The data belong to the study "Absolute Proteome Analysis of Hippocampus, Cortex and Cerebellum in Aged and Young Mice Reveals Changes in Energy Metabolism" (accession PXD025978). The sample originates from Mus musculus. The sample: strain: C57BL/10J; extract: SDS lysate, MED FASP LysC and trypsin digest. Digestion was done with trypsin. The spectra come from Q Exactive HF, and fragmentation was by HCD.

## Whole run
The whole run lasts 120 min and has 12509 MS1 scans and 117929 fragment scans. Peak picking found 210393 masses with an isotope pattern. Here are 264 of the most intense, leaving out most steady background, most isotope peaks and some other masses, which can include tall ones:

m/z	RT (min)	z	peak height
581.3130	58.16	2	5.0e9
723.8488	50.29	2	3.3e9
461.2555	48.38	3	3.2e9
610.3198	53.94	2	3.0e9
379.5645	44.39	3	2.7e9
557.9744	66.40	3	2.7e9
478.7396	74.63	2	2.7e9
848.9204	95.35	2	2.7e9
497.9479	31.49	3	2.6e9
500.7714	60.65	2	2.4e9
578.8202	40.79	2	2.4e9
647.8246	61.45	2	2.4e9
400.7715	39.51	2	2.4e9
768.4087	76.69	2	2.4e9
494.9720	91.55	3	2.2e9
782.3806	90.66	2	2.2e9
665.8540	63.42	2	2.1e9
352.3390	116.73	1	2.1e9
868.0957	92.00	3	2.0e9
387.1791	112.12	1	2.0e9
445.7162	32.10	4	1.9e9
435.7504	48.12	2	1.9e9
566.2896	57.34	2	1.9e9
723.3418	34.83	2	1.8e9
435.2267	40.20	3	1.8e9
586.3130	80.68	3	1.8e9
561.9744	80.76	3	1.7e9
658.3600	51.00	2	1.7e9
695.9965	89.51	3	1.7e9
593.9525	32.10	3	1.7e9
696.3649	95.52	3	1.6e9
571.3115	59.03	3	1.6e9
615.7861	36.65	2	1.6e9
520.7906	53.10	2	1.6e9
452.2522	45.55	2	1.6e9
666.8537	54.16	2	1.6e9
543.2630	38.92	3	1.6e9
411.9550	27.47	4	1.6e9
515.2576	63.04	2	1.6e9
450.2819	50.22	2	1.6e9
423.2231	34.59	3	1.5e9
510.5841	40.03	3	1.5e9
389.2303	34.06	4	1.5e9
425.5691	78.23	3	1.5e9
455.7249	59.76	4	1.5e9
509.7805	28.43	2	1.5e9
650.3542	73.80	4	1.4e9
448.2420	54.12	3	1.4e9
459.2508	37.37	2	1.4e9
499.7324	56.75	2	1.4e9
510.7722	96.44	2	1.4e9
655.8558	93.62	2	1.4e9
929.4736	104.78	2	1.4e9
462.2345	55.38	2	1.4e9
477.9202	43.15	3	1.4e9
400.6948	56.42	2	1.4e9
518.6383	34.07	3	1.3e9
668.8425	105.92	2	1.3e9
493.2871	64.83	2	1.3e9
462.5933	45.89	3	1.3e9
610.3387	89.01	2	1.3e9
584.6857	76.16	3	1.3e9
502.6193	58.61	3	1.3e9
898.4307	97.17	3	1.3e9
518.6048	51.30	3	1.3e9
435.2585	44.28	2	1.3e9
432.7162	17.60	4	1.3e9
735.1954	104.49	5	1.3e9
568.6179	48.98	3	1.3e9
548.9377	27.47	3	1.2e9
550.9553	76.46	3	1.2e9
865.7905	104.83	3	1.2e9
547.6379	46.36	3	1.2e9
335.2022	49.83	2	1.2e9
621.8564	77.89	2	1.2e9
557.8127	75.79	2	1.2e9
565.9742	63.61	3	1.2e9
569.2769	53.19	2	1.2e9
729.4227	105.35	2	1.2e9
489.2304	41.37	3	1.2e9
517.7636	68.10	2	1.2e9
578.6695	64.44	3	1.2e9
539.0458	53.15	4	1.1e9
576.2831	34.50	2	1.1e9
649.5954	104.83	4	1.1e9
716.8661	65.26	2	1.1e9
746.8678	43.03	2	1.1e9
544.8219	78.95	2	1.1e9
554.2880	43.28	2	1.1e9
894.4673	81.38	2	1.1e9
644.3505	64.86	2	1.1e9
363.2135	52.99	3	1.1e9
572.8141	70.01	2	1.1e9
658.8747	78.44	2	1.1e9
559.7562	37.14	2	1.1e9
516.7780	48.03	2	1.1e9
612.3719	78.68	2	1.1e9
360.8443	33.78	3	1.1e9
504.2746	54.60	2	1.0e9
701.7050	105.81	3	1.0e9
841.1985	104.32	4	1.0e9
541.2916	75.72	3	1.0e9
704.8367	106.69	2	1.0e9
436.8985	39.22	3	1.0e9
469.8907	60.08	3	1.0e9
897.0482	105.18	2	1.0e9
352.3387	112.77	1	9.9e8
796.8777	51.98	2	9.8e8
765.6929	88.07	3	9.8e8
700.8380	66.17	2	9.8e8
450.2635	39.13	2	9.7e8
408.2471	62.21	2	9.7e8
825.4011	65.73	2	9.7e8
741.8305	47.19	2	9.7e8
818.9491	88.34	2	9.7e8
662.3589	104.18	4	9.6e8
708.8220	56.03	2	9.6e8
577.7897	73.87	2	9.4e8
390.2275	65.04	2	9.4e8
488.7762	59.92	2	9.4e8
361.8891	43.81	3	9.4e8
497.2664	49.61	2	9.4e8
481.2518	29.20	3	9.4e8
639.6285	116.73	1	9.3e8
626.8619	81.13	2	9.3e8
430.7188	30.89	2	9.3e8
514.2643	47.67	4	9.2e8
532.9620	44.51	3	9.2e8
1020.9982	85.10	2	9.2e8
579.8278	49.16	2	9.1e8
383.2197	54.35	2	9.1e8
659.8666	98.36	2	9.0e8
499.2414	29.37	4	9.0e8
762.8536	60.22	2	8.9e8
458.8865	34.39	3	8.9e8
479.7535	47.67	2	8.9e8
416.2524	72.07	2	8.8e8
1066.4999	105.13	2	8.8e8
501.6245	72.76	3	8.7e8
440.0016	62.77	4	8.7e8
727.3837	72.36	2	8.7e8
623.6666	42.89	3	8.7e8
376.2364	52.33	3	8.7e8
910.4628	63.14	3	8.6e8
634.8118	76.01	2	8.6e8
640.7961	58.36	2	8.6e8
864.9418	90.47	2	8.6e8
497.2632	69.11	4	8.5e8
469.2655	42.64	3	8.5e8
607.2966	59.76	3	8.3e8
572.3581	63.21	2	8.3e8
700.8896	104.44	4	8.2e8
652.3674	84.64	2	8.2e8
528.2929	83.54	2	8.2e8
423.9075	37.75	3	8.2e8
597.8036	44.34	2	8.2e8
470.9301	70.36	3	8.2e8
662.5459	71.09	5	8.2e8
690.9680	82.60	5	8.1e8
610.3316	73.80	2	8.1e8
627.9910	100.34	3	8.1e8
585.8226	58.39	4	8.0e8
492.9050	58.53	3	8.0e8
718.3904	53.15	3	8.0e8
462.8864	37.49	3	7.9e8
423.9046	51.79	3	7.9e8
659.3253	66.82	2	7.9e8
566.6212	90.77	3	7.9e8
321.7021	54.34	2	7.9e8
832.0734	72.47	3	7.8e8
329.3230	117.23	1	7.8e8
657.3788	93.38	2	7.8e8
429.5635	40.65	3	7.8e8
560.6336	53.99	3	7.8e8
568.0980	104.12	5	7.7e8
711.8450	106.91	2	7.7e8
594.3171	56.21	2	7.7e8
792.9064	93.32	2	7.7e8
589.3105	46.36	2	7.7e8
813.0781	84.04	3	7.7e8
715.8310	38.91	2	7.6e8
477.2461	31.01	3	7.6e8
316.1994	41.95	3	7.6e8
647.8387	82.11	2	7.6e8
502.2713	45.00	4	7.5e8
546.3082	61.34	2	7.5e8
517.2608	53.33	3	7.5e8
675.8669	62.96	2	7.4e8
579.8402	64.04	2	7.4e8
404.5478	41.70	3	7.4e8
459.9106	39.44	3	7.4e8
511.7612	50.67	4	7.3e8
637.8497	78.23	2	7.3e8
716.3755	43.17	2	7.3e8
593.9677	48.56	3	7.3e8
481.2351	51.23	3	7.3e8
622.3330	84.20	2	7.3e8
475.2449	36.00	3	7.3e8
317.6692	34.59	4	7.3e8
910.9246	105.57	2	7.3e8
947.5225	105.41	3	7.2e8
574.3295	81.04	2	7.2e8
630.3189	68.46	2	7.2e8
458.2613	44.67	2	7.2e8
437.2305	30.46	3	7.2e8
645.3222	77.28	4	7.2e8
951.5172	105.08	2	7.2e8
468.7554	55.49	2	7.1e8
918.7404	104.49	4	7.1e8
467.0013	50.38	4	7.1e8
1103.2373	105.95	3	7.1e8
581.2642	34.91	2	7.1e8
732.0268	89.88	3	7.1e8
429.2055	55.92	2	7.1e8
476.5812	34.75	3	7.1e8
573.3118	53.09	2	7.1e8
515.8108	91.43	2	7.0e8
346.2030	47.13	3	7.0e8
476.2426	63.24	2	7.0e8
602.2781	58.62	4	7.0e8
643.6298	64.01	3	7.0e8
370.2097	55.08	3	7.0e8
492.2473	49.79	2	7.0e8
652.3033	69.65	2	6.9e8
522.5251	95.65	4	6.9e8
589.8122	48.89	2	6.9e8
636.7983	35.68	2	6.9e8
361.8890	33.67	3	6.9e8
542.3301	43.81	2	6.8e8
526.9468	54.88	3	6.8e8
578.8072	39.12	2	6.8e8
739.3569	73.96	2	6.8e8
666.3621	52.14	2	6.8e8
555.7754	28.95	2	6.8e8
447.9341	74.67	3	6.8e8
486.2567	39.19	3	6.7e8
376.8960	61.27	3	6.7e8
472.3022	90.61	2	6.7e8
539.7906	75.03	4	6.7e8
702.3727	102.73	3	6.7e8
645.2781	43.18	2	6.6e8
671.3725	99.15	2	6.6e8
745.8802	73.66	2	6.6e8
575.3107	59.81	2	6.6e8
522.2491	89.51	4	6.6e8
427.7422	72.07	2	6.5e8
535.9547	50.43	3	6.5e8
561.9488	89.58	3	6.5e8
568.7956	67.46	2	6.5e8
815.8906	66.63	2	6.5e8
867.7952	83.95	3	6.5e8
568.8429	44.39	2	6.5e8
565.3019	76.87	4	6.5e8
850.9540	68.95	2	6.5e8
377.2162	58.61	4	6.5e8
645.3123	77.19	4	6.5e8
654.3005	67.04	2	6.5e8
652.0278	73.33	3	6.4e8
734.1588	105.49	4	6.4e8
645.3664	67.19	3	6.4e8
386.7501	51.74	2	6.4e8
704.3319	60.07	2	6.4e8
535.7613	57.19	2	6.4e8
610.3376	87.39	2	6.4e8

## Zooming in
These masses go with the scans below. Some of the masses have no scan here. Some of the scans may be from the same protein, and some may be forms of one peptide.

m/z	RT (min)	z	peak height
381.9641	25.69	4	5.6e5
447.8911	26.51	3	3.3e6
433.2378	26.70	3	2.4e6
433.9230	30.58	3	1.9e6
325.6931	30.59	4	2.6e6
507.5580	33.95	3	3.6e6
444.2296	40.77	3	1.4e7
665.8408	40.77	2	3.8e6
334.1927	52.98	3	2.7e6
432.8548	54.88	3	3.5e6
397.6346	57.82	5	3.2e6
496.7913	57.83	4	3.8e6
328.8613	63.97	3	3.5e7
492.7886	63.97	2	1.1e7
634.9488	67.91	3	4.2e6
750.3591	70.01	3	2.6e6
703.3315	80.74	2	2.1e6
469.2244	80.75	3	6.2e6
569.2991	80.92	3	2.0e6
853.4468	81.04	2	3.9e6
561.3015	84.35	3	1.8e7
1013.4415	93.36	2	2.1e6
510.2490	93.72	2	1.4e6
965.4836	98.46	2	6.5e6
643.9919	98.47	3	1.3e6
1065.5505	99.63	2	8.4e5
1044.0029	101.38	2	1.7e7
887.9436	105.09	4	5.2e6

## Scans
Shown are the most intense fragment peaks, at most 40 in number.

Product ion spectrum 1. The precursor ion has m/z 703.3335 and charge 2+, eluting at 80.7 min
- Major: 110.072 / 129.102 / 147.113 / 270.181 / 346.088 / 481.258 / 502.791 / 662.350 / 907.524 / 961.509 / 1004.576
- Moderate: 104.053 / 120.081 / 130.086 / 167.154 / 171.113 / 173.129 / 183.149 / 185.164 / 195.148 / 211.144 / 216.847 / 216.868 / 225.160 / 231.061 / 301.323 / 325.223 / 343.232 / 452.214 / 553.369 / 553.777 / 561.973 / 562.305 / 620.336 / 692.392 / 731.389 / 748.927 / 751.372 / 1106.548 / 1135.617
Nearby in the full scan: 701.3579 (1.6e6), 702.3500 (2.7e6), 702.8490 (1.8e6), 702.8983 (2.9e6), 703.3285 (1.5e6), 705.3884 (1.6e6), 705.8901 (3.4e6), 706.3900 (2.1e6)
Candidate sequences:
- DDDVPLMWRMK (0.99)
Fragment assignments:
M immonium: 104.053
y1-H2O: 129.102
y1-NH3: 130.086
y1: 147.113
b2: 231.061
b3: 346.088
y7++: 481.258
y4: 620.336
y5: 751.372
y7: 961.509
Likely also present: LGVMPPEQPLPVK/2 at m/z 702.90, with b2 171.113, b3 270.181, y3 343.232, y5 553.369, y8 907.524, y9 1004.576, y10 1135.617

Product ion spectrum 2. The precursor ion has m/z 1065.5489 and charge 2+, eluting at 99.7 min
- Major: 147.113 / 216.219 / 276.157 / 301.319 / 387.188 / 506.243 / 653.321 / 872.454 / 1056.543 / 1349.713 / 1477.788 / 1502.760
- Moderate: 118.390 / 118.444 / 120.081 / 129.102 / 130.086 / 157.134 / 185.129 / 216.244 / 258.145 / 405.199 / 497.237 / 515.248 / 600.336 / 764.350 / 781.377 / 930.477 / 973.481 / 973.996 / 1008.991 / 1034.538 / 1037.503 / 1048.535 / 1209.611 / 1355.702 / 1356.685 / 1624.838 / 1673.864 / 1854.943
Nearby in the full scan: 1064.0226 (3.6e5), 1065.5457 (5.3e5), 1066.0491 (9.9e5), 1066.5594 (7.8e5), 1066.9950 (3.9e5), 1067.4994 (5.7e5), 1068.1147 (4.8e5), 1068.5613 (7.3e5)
Candidate sequences:
- LASDAGIFFTRAVQFTEEK (0.99)
Fragment assignments:
F immonium: 120.081
y1-H2O: 129.102
y1-NH3: 130.086
y1: 147.113
a2: 157.134
b2: 185.129
y2-H2O: 258.145
y2: 276.157
b4: 387.188
y3: 405.199
b6-H2O: 497.237
y4: 506.243
b6: 515.248
y5: 653.321
y6-NH3: 764.350
y6: 781.377
y15++: 872.454
y17++: 973.481
y18++: 1008.991
precursor-H2O++: 1056.543
b13: 1349.713
y11: 1355.702
b14: 1477.788
y12: 1502.760
b15: 1624.838
b17: 1854.943

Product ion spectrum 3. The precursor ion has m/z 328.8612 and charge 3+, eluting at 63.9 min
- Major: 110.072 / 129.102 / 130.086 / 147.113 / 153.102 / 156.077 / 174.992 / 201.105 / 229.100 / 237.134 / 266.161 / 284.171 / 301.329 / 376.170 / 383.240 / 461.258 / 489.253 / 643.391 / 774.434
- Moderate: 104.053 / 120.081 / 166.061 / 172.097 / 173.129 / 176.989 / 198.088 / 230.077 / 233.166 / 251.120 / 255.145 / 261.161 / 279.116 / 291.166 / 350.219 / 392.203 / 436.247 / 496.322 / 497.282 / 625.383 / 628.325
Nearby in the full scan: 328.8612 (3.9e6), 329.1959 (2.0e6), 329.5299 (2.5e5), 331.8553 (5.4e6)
Candidate sequences:
- IPMFIVHK (0.99)
Fragment assignments:
M immonium: 104.053
H immonium: 110.072
F immonium: 120.081
y1-H2O: 129.102
y1-NH3: 130.086
y1: 147.113
internal PM-CO: 201.105
internal PM: 229.100
internal FI-CO: 233.166
internal VH: 237.134
internal MF-CO: 251.120
internal FI: 261.161
y2-H2O: 266.161
internal MF: 279.116
y2: 284.171
y7+++: 291.166
internal IVH: 350.219
internal PMF: 376.170
y3: 383.240
y7++: 436.247
a4: 461.258
b4: 489.253
y4: 496.322
y5: 643.391
y6: 774.434

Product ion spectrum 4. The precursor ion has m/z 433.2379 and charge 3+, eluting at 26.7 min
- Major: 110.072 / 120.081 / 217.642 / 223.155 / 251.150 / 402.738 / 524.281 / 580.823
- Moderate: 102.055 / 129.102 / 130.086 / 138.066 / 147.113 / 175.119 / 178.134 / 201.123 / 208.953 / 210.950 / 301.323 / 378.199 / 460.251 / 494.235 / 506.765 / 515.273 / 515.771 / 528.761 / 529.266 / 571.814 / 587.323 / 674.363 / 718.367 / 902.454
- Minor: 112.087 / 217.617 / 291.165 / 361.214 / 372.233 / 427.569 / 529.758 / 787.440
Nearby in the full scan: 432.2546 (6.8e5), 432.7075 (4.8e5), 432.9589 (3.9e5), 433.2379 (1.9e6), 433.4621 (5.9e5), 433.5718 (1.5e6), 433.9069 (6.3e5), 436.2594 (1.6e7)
Candidate sequences:
- HLQDLSSRVSR (0.99)
Fragment assignments:
H immonium: 110.072
R-NH3 immonium: 112.087
y1: 175.119
internal LS: 201.123
a2: 223.155
b2: 251.150
y7++: 402.738
y8++: 460.251
b4: 494.235
y9-H2O++: 515.273
y9-NH3++: 515.771
y9++: 524.281
y10-H2O++: 571.814
y10++: 580.823
y5-NH3: 587.323
y6-NH3: 674.363
y7-NH3: 787.440

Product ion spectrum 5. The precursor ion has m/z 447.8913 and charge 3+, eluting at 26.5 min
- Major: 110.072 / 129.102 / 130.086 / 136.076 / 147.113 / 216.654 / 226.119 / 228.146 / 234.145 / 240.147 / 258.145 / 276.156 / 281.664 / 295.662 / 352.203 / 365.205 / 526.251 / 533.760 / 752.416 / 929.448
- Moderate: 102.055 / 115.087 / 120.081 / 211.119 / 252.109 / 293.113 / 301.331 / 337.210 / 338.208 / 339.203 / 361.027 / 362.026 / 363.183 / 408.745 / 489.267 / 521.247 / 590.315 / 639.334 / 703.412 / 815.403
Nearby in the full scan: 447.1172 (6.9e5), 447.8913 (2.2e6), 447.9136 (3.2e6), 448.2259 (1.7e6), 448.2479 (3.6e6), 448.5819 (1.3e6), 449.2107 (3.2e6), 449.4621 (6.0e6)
Candidate sequences:
- HNIRLMGEDEK (0.75)
- SLEAASEKYSEK (0.10)
- something else (0.15)
Different peptides fit this precursor.
Fragment assignments (best match):
E immonium: 102.055
H immonium: 110.072
y1-H2O: 129.102
y1-NH3: 130.086
y1: 147.113
b2: 252.109
y2-H2O: 258.145
y2: 276.156
b9++: 533.760

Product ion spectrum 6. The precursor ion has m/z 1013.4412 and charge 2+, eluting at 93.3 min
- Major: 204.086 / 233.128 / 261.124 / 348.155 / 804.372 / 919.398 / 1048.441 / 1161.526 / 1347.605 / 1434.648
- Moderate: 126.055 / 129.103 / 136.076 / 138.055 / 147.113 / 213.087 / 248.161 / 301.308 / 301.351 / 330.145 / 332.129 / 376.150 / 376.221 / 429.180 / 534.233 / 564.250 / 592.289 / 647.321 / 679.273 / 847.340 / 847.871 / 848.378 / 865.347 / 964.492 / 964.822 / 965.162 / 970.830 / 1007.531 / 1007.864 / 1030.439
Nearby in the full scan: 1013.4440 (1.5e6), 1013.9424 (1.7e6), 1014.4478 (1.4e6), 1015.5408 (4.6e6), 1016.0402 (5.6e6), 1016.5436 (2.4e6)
Candidate sequences:
- ICDPYSWLEDPDSEQTK (0.99)
Fragment assignments:
y1-H2O: 129.103
Y immonium: 136.076
y1: 147.113
internal DP: 213.087
internal PY-CO: 233.128
y2: 248.161
internal PY: 261.124
internal PYS-H2O: 330.145
b3: 332.129
internal PYS: 348.155
internal DPY: 376.150
y3: 376.221
b4: 429.180
internal PYSW: 534.233
y5: 592.289
internal PYSWL: 647.321
b6: 679.273
y7: 804.372
b7-H2O: 847.340
y14++: 847.871
y14++ 13C: 848.378
b7: 865.347
y8: 919.398
y9-H2O: 1030.439
y9: 1048.441
y10: 1161.526
y11: 1347.605
y12: 1434.648

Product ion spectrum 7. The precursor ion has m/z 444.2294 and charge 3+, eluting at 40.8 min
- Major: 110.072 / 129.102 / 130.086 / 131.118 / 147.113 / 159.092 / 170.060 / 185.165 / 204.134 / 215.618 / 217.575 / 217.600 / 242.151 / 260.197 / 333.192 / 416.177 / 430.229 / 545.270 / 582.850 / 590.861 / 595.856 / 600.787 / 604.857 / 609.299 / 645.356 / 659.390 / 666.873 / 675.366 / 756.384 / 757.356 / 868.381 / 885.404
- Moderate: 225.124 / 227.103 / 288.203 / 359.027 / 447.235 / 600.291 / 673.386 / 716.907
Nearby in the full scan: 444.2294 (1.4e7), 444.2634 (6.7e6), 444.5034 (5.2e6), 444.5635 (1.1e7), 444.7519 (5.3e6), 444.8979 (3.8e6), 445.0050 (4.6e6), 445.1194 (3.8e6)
Candidate sequences:
- IQERDELNWK (0.99)
Fragment assignments:
y1-H2O: 129.102
y1-NH3: 130.086
y1: 147.113
W immonium: 159.092
b2-NH3: 225.124
b2: 242.151
y2: 333.192
y3: 447.235
y8++: 545.270
y9-H2O++: 600.291
y9-NH3++: 600.787
y9++: 609.299

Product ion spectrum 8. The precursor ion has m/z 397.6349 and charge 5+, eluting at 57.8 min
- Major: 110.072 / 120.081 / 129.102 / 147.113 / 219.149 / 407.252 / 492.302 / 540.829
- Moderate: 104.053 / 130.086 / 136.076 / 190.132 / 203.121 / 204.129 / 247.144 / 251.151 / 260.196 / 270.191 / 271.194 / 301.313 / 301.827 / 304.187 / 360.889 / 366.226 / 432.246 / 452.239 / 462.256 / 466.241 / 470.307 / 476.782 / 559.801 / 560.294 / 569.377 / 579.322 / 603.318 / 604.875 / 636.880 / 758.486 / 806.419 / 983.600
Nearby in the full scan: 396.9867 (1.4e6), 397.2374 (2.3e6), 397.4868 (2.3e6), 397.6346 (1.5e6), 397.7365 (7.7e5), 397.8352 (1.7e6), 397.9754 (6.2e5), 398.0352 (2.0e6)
Candidate sequences:
- RLHLSPVRLAELHSDLK (0.90)
Fragment assignments:
H immonium: 110.072
y1-H2O: 129.102
y1-NH3: 130.086
y1: 147.113
b3++: 204.129
y2: 260.196
b2: 270.191
b5++: 304.187
b3: 407.252
y4: 462.256
b11++: 636.880

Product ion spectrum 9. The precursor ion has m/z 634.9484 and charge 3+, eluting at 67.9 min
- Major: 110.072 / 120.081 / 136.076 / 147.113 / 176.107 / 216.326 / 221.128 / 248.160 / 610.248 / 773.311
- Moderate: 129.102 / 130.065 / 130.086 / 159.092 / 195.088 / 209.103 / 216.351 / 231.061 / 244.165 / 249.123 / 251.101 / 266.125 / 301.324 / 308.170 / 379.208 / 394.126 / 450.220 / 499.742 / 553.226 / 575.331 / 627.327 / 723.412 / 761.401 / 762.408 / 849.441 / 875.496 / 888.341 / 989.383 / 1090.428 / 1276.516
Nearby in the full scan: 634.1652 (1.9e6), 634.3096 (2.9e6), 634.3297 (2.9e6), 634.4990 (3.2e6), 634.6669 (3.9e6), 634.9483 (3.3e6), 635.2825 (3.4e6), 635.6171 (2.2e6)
Candidate sequences:
- FTIGHAWTTDYGCSDTK (0.99)
Fragment assignments:
H immonium: 110.072
F immonium: 120.081
y1-H2O: 129.102
y1-NH3: 130.086
Y immonium: 136.076
y1: 147.113
W immonium: 159.092
internal GH: 195.088
internal HA: 209.103
a2: 221.128
y2: 248.160
b2: 249.123
internal GHA: 266.125
internal IGH: 308.170
internal IGHA: 379.208
y4: 450.220
y5: 553.226
y6: 610.248
b6: 627.327
y7: 773.311
y8: 888.341
y9: 989.383
y10: 1090.428
y11: 1276.516

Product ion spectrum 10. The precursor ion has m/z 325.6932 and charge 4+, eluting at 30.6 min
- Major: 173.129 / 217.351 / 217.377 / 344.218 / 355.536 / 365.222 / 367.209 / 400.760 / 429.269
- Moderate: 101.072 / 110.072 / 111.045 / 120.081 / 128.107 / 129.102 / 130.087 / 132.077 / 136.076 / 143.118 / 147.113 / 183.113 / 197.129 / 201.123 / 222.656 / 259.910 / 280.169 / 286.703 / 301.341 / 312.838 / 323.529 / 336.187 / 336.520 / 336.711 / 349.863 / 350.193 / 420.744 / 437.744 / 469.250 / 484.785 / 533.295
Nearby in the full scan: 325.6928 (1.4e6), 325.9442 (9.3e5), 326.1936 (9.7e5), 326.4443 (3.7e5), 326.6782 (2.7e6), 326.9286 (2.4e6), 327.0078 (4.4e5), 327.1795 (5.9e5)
Candidate sequences:
- SINQGLDRLRK (0.99)
Fragment assignments:
Q immonium: 101.072
y1-H2O: 129.102
y1-NH3: 130.087
y1: 147.113
a2: 173.129
b2-H2O: 183.113
b2: 201.123
y4++: 286.703
y5++: 344.218
y6++: 400.760
y7++: 429.269
y8-NH3++: 484.785

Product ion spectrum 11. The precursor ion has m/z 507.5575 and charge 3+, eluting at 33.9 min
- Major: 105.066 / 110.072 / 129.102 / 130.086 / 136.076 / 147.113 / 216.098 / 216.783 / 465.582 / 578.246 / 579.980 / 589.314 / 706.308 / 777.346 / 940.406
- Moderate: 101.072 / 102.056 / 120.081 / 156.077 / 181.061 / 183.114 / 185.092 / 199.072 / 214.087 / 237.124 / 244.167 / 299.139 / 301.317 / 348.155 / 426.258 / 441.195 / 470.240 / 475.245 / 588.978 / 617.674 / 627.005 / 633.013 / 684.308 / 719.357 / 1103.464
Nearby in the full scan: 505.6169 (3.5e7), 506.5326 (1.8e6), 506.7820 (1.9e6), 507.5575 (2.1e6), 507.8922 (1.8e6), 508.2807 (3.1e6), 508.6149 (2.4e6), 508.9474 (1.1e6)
Candidate sequences:
- SQTTYYAQCYRH (0.99)
Fragment assignments:
Q immonium: 101.072
H immonium: 110.072
Y immonium: 136.076
y1: 156.077
b2-NH3: 199.072
b2: 216.098
b3-H2O: 299.139
y3: 475.245
y4: 578.246
y5: 706.308
y6: 777.346
y7: 940.406
y8: 1103.464

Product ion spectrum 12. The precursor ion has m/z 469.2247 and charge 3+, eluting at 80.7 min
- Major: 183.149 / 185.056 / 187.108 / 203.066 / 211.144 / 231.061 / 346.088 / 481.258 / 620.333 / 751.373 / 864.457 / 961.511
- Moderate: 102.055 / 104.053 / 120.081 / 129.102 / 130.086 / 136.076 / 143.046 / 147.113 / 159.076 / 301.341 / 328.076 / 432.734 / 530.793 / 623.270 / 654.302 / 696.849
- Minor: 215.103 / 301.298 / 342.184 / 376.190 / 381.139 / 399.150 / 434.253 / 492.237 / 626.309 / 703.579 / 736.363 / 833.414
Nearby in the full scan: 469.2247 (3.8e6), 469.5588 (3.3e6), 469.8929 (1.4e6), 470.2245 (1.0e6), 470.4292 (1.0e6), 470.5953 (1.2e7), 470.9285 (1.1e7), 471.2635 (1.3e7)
The same neutral mass as scan 1, in a different charge state and at about the same time. Shared peaks include that scan's b2, b3, y1, y4, y5, y7 and y7++.
Candidate sequences:
- DDDVPLMWRMK (0.99)
Fragment assignments:
M immonium: 104.053
y1-H2O: 129.102
y1-NH3: 130.086
y1: 147.113
internal PL-CO: 183.149
internal DV-CO: 187.108
a2: 203.066
internal PL: 211.144
internal DV: 215.103
b2: 231.061
b3-H2O: 328.076
internal PLM: 342.184
b3: 346.088
y5++: 376.190
y6++: 432.734
y3: 434.253
y7++: 481.258
y8++: 530.793
y4: 620.333
y5: 751.373
y6: 864.457
y7: 961.511

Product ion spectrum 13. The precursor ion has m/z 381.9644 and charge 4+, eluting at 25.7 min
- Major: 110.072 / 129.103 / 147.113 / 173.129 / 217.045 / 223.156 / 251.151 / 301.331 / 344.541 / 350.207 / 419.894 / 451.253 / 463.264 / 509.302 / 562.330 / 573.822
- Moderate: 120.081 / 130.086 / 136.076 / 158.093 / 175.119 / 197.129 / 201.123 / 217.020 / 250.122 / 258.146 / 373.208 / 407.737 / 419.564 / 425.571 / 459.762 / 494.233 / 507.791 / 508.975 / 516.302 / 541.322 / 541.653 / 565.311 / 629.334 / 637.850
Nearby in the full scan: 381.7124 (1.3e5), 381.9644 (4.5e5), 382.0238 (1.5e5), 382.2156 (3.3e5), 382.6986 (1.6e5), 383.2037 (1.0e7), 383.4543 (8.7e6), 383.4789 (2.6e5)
Compared with scan 4, the neutral mass is about 227.14 Da heavier. Recurring here: that scan's b2, b4 and y1. Shifted by that mass, divided by the ion's charge: that scan's y7++ to 516.302 (y9++ here), y8++ to 573.822 (y10++ here), y9++ to 637.850 (y11++ here).
Candidate sequences:
- HLQDLSSRVSRAR (0.99)
Fragment assignments:
H immonium: 110.072
y1-NH3: 158.093
internal LS-CO: 173.129
y1: 175.119
internal LS: 201.123
a2: 223.156
b2: 251.151
y9+++: 344.541
y7-NH3++: 407.737
y11+++: 425.571
y8-NH3++: 451.253
y8++: 459.762
y12+++: 463.264
b4: 494.233
y9-NH3++: 507.791
y9++: 516.302
y10-NH3++: 565.311
y10++: 573.822
y11-NH3++: 629.334
y11++: 637.850

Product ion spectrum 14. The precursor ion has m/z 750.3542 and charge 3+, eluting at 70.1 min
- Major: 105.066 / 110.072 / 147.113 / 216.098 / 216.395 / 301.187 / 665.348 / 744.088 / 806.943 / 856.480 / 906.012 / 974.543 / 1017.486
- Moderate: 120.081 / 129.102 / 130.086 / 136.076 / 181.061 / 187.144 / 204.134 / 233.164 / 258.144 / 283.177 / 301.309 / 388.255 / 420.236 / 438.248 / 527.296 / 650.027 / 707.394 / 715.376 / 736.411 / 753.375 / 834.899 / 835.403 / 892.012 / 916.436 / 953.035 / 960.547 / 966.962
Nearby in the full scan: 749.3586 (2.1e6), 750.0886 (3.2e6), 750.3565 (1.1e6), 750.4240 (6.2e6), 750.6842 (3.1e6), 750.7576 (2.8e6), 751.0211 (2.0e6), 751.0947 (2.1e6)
Candidate sequences:
- SQTTYYAQCYRHMLDLQK (0.90)
Fragment assignments:
H immonium: 110.072
y1-H2O: 129.102
y1-NH3: 130.086
Y immonium: 136.076
y1: 147.113
b2: 216.098
y2-NH3: 258.144
y3: 388.255
y12++: 753.375
y13++: 834.899
y13++ 13C: 835.403
y14++: 916.436
y15++: 966.962
y16++: 1017.486

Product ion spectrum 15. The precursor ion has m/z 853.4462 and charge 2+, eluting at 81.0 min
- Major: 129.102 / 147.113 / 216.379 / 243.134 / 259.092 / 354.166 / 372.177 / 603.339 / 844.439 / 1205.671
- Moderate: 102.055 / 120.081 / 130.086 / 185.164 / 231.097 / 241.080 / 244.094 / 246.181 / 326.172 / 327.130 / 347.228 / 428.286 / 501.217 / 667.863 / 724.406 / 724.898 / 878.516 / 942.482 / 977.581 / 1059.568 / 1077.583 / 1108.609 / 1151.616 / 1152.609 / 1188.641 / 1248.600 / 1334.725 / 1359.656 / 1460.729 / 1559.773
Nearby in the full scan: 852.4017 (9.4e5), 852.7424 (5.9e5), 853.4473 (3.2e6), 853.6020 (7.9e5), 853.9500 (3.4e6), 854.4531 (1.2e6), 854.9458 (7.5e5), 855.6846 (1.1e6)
Candidate sequences:
- EELEPMVFREVTVK (0.99)
Fragment assignments:
a1: 102.055
F immonium: 120.081
y1-H2O: 129.102
y1-NH3: 130.086
y1: 147.113
a2: 231.097
b2-H2O: 241.080
internal EL: 243.134
y2: 246.181
b2: 259.092
y3: 347.228
b3-H2O: 354.166
b3: 372.177
y4-H2O: 428.286
b4: 501.217
y10++: 603.339
y11++: 667.863
y12++: 724.406
precursor-H2O++: 844.439
y7: 878.516
y8: 977.581
y9: 1108.609
y10-NH3: 1188.641
y10: 1205.671
y11: 1334.725
b11: 1359.656
b12: 1460.729
b13: 1559.773

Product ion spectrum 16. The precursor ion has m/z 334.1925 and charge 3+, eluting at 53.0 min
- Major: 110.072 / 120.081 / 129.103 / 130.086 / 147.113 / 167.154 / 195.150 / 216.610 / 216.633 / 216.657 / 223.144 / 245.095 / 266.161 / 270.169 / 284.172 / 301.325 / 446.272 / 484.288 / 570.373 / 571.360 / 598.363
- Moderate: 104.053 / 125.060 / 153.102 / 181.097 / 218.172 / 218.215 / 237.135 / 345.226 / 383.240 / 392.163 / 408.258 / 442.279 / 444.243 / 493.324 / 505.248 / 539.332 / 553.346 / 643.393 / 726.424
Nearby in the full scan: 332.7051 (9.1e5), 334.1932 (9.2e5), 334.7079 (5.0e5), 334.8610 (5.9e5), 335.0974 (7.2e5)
Compared with scan 3, this peptide measures about 15.99 Da heavier. Recurring here: scan 3's y1, y2, y3 and y5. Shifted by that mass, divided by the ion's charge: that scan's b4 to 505.248, y7++ to 444.243.
Candidate sequences:
- IPM(ox)FIVHK (0.99)
Fragment assignments:
M immonium: 104.053
H immonium: 110.072
F immonium: 120.081
y1-H2O: 129.103
y1-NH3: 130.086
y1: 147.113
y2-H2O: 266.161
y2: 284.172
y3: 383.240
internal PM(ox)F: 392.163
y7++: 444.243
b4: 505.248
y5: 643.393

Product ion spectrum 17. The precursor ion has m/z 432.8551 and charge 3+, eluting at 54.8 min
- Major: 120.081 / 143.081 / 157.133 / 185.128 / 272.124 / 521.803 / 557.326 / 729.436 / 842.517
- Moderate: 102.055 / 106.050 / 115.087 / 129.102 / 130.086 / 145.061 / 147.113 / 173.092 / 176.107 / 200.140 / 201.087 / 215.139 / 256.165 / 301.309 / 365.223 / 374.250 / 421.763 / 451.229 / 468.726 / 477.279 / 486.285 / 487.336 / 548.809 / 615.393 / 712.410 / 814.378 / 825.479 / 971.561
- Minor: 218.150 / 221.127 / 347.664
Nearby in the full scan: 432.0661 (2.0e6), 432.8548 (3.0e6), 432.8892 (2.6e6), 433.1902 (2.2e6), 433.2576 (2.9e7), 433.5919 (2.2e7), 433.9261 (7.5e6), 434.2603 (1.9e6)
Candidate sequences:
- FTCMAWTHDGK (0.60)
- something else (0.40)
Fragment assignments:
F immonium: 120.081
y1-H2O: 129.102
y1-NH3: 130.086
y1: 147.113
a2: 221.127
y7: 814.378
Likely also present: ALAAELNQLRAK/3 at m/z 433.26, with b2 185.128, y2 218.150, b3 256.165, y3 374.250, y4 487.336, y5 615.393, y6 729.436, y7 842.517, y8 971.561

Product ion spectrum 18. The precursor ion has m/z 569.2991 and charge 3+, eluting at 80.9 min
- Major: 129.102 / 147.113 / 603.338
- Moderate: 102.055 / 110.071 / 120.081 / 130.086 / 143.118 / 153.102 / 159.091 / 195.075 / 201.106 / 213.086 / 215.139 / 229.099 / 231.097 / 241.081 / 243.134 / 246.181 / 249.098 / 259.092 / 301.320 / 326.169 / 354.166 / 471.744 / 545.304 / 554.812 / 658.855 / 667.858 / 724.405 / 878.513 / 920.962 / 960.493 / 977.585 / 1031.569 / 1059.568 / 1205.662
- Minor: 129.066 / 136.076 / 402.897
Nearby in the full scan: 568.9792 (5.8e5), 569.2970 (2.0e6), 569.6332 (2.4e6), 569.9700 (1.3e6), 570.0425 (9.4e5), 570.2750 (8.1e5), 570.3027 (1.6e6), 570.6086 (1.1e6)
The same neutral mass as scan 15, at another charge and at about the same time. The peaks in common include that scan's y1, y2, y7, y8, y10, y10++, y11++ and y12++.
Candidate sequences:
- EELEPMVFREVTVK (0.99)
Fragment assignments:
a1: 102.055
F immonium: 120.081
y1-H2O: 129.102
y1-NH3: 130.086
y1: 147.113
internal PM-CO: 201.106
y4-NH3++: 215.139
internal PM: 229.099
a2: 231.097
b2-H2O: 241.081
internal EL: 243.134
y2: 246.181
b2: 259.092
b3-H2O: 354.166
y9++: 554.812
y10++: 603.338
y11-H2O++: 658.855
y11++: 667.858
y12++: 724.405
y7: 878.513
y8: 977.585
y10: 1205.662

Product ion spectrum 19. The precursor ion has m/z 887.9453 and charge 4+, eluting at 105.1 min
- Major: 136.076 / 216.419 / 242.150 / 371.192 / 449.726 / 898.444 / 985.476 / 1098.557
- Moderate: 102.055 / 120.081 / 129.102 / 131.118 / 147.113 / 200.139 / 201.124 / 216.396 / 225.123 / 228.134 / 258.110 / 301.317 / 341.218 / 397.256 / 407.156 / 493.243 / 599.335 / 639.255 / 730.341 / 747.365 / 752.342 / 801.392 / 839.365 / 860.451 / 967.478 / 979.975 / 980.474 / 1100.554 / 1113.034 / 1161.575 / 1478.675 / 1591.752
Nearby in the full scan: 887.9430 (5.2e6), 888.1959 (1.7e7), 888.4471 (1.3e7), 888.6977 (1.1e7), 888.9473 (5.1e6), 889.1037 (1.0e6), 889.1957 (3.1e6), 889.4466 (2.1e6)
Candidate sequences:
- IQEYNVLLDTLSRAEEGYENLLSPSDMAHIK (0.90)
Fragment assignments:
E immonium: 102.055
y1-H2O: 129.102
Y immonium: 136.076
y1: 147.113
internal NL-CO: 200.139
internal LS: 201.124
b2-NH3: 225.123
internal NL: 228.134
b2: 242.150
internal QE: 258.110
internal NLL: 341.218
b3: 371.192
y3: 397.256
internal EYN: 407.156
y8++: 449.726
y9++: 493.243
y5: 599.335
internal PSDMAH: 639.255
b6-NH3: 730.341
b6: 747.365
y7: 801.392
b7: 860.451
y8: 898.444
y9: 985.476
y10: 1098.557

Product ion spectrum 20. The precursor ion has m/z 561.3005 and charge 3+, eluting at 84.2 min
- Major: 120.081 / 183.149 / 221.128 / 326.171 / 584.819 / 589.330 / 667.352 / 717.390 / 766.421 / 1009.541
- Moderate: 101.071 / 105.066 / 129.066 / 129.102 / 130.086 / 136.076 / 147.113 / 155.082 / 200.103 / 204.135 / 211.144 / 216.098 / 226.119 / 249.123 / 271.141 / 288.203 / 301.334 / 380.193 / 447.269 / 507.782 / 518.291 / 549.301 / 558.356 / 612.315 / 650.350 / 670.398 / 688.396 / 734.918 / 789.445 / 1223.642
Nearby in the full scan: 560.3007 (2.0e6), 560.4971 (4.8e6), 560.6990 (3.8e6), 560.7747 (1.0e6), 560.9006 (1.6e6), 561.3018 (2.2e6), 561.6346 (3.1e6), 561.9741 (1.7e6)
Candidate sequences:
- TFPLDVGSVVGYSGRK (0.90)
Fragment assignments:
F immonium: 120.081
y1-H2O: 129.102
y1-NH3: 130.086
Y immonium: 136.076
y1: 147.113
internal PL-CO: 183.149
internal PL: 211.144
a2: 221.128
b2: 249.123
internal PLD: 326.171
y4: 447.269
y6: 667.352
y14++: 717.390
y7: 766.421
y10: 1009.541
y12: 1223.642
Likely also present: GAAAMIPGPQTVATEIR/3 at m/z 561.63, with b2 129.066, b3 200.103, b4 271.141, y2 288.203, y4 518.291, y5 589.330, b7 612.315, y6 688.396, y7 789.445

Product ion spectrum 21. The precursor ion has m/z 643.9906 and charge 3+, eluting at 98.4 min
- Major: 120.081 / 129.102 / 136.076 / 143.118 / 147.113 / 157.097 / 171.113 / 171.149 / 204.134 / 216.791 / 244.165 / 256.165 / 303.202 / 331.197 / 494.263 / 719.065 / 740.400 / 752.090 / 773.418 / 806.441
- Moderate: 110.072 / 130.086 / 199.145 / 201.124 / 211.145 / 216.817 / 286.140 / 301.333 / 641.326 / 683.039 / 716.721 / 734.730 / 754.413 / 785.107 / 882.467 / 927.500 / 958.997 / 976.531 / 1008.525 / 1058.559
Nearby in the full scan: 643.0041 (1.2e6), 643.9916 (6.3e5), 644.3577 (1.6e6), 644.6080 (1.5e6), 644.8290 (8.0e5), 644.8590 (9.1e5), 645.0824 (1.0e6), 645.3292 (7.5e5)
Candidate sequences:
- GIDAADYQTIQIFYPSK (0.99)
Fragment assignments:
F immonium: 120.081
y1-H2O: 129.102
y1-NH3: 130.086
Y immonium: 136.076
a2: 143.118
y1: 147.113
y3-H2O++: 157.097
b2: 171.113
b3: 286.140
y3: 331.197
y4: 494.263
y5: 641.326
y6: 754.413
y7: 882.467

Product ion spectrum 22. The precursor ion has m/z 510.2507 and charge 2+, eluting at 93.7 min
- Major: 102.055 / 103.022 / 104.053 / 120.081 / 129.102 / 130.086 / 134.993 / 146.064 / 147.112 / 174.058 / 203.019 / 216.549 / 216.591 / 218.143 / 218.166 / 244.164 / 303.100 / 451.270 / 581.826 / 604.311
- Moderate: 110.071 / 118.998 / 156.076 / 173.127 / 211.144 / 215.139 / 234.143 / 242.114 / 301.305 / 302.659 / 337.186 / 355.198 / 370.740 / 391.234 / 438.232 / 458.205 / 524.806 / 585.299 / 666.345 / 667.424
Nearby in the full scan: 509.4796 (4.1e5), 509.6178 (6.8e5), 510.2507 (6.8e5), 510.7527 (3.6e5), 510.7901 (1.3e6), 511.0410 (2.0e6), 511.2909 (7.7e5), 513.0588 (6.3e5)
Candidate sequences:
- (ac)-MEIPGSLCK (0.95)
Fragment assignments:
E immonium: 102.055
M immonium: 104.053
y1-H2O: 129.102
y1-NH3: 130.086
a1: 146.064
y1: 147.112
b1: 174.058
internal PGS: 242.114
y6++: 302.659
b2: 303.100
internal IPGS: 355.198
internal PGSLC: 458.205
y6: 604.311

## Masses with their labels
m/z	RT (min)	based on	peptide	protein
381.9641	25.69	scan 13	HLQDLSSRVSRAR	Lrpap1
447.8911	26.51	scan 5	HNIRLMGEDEK (uncertain)	Pfdn2, if the peptide is right
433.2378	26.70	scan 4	HLQDLSSRVSR	Lrpap1
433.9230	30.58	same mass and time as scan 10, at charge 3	SINQGLDRLRK	Lrpap1
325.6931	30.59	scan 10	SINQGLDRLRK	Lrpap1
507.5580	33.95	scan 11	SQTTYYAQCYRH	Sh3glb2
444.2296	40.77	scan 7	IQERDELNWK	Lrpap1
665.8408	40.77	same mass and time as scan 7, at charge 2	IQERDELNWK	Lrpap1
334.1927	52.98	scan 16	IPM(ox)FIVHK	Prep
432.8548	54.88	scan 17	FTCMAWTHDGK (uncertain)	Prep, if the peptide is right
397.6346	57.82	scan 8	RLHLSPVRLAELHSDLK	Lrpap1
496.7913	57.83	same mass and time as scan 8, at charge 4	RLHLSPVRLAELHSDLK	Lrpap1
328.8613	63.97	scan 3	IPMFIVHK	Prep
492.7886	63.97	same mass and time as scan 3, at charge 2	IPMFIVHK	Prep
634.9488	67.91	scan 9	FTIGHAWTTDYGCSDTK	Prep
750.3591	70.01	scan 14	SQTTYYAQCYRHMLDLQK	Sh3glb2
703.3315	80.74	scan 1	DDDVPLMWRMK	Papss1
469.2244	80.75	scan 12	DDDVPLMWRMK	Papss1
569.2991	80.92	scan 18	EELEPMVFREVTVK	Prep
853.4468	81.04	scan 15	EELEPMVFREVTVK	Prep
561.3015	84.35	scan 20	TFPLDVGSVVGYSGRK	Prep
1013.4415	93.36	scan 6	ICDPYSWLEDPDSEQTK	Prep
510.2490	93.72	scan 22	(ac)-MEIPGSLCK	Papss1
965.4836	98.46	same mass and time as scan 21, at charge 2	GIDAADYQTIQIFYPSK	Prep
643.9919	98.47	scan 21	GIDAADYQTIQIFYPSK	Prep
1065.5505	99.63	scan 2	LASDAGIFFTRAVQFTEEK	Sh3glb2
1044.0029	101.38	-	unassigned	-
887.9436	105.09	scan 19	IQEYNVLLDTLSRAEEGYENLLSPSDMAHIK	Lrpap1

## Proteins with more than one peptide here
- Scans 1, 12 and 22: 2 peptides of Bifunctional 3'-phosphoadenosine 5'-phosphosulfate synthase 1 (Papss1, Q60967). These scans cover residues 1-9 and 460-470 of its 624 residues.
- Scans 2, 11 and 14: 3 peptides of Endophilin-B2 (Sh3glb2, Q8R3V5). These scans cover residues 8-26 and 259-276 of its 400 residues.
- Scans 3, 6, 9, 15, 16, 18, 20 and 21: 6 peptides of Prolyl endopeptidase (Prep, Q9QUR6). These scans cover residues 24-40, 374-389, 415-445, 450-457 and 589-605 of its 710 residues. Scan 17 may belong here too.
- Scans 4, 7, 8, 10, 13 and 19: 6 peptides of Alpha-2-macroglobulin receptor-associated protein (Lrpap1, P55302). These scans cover residues 71-97, 186-216, 233-243 and 344-356 of its 360 residues.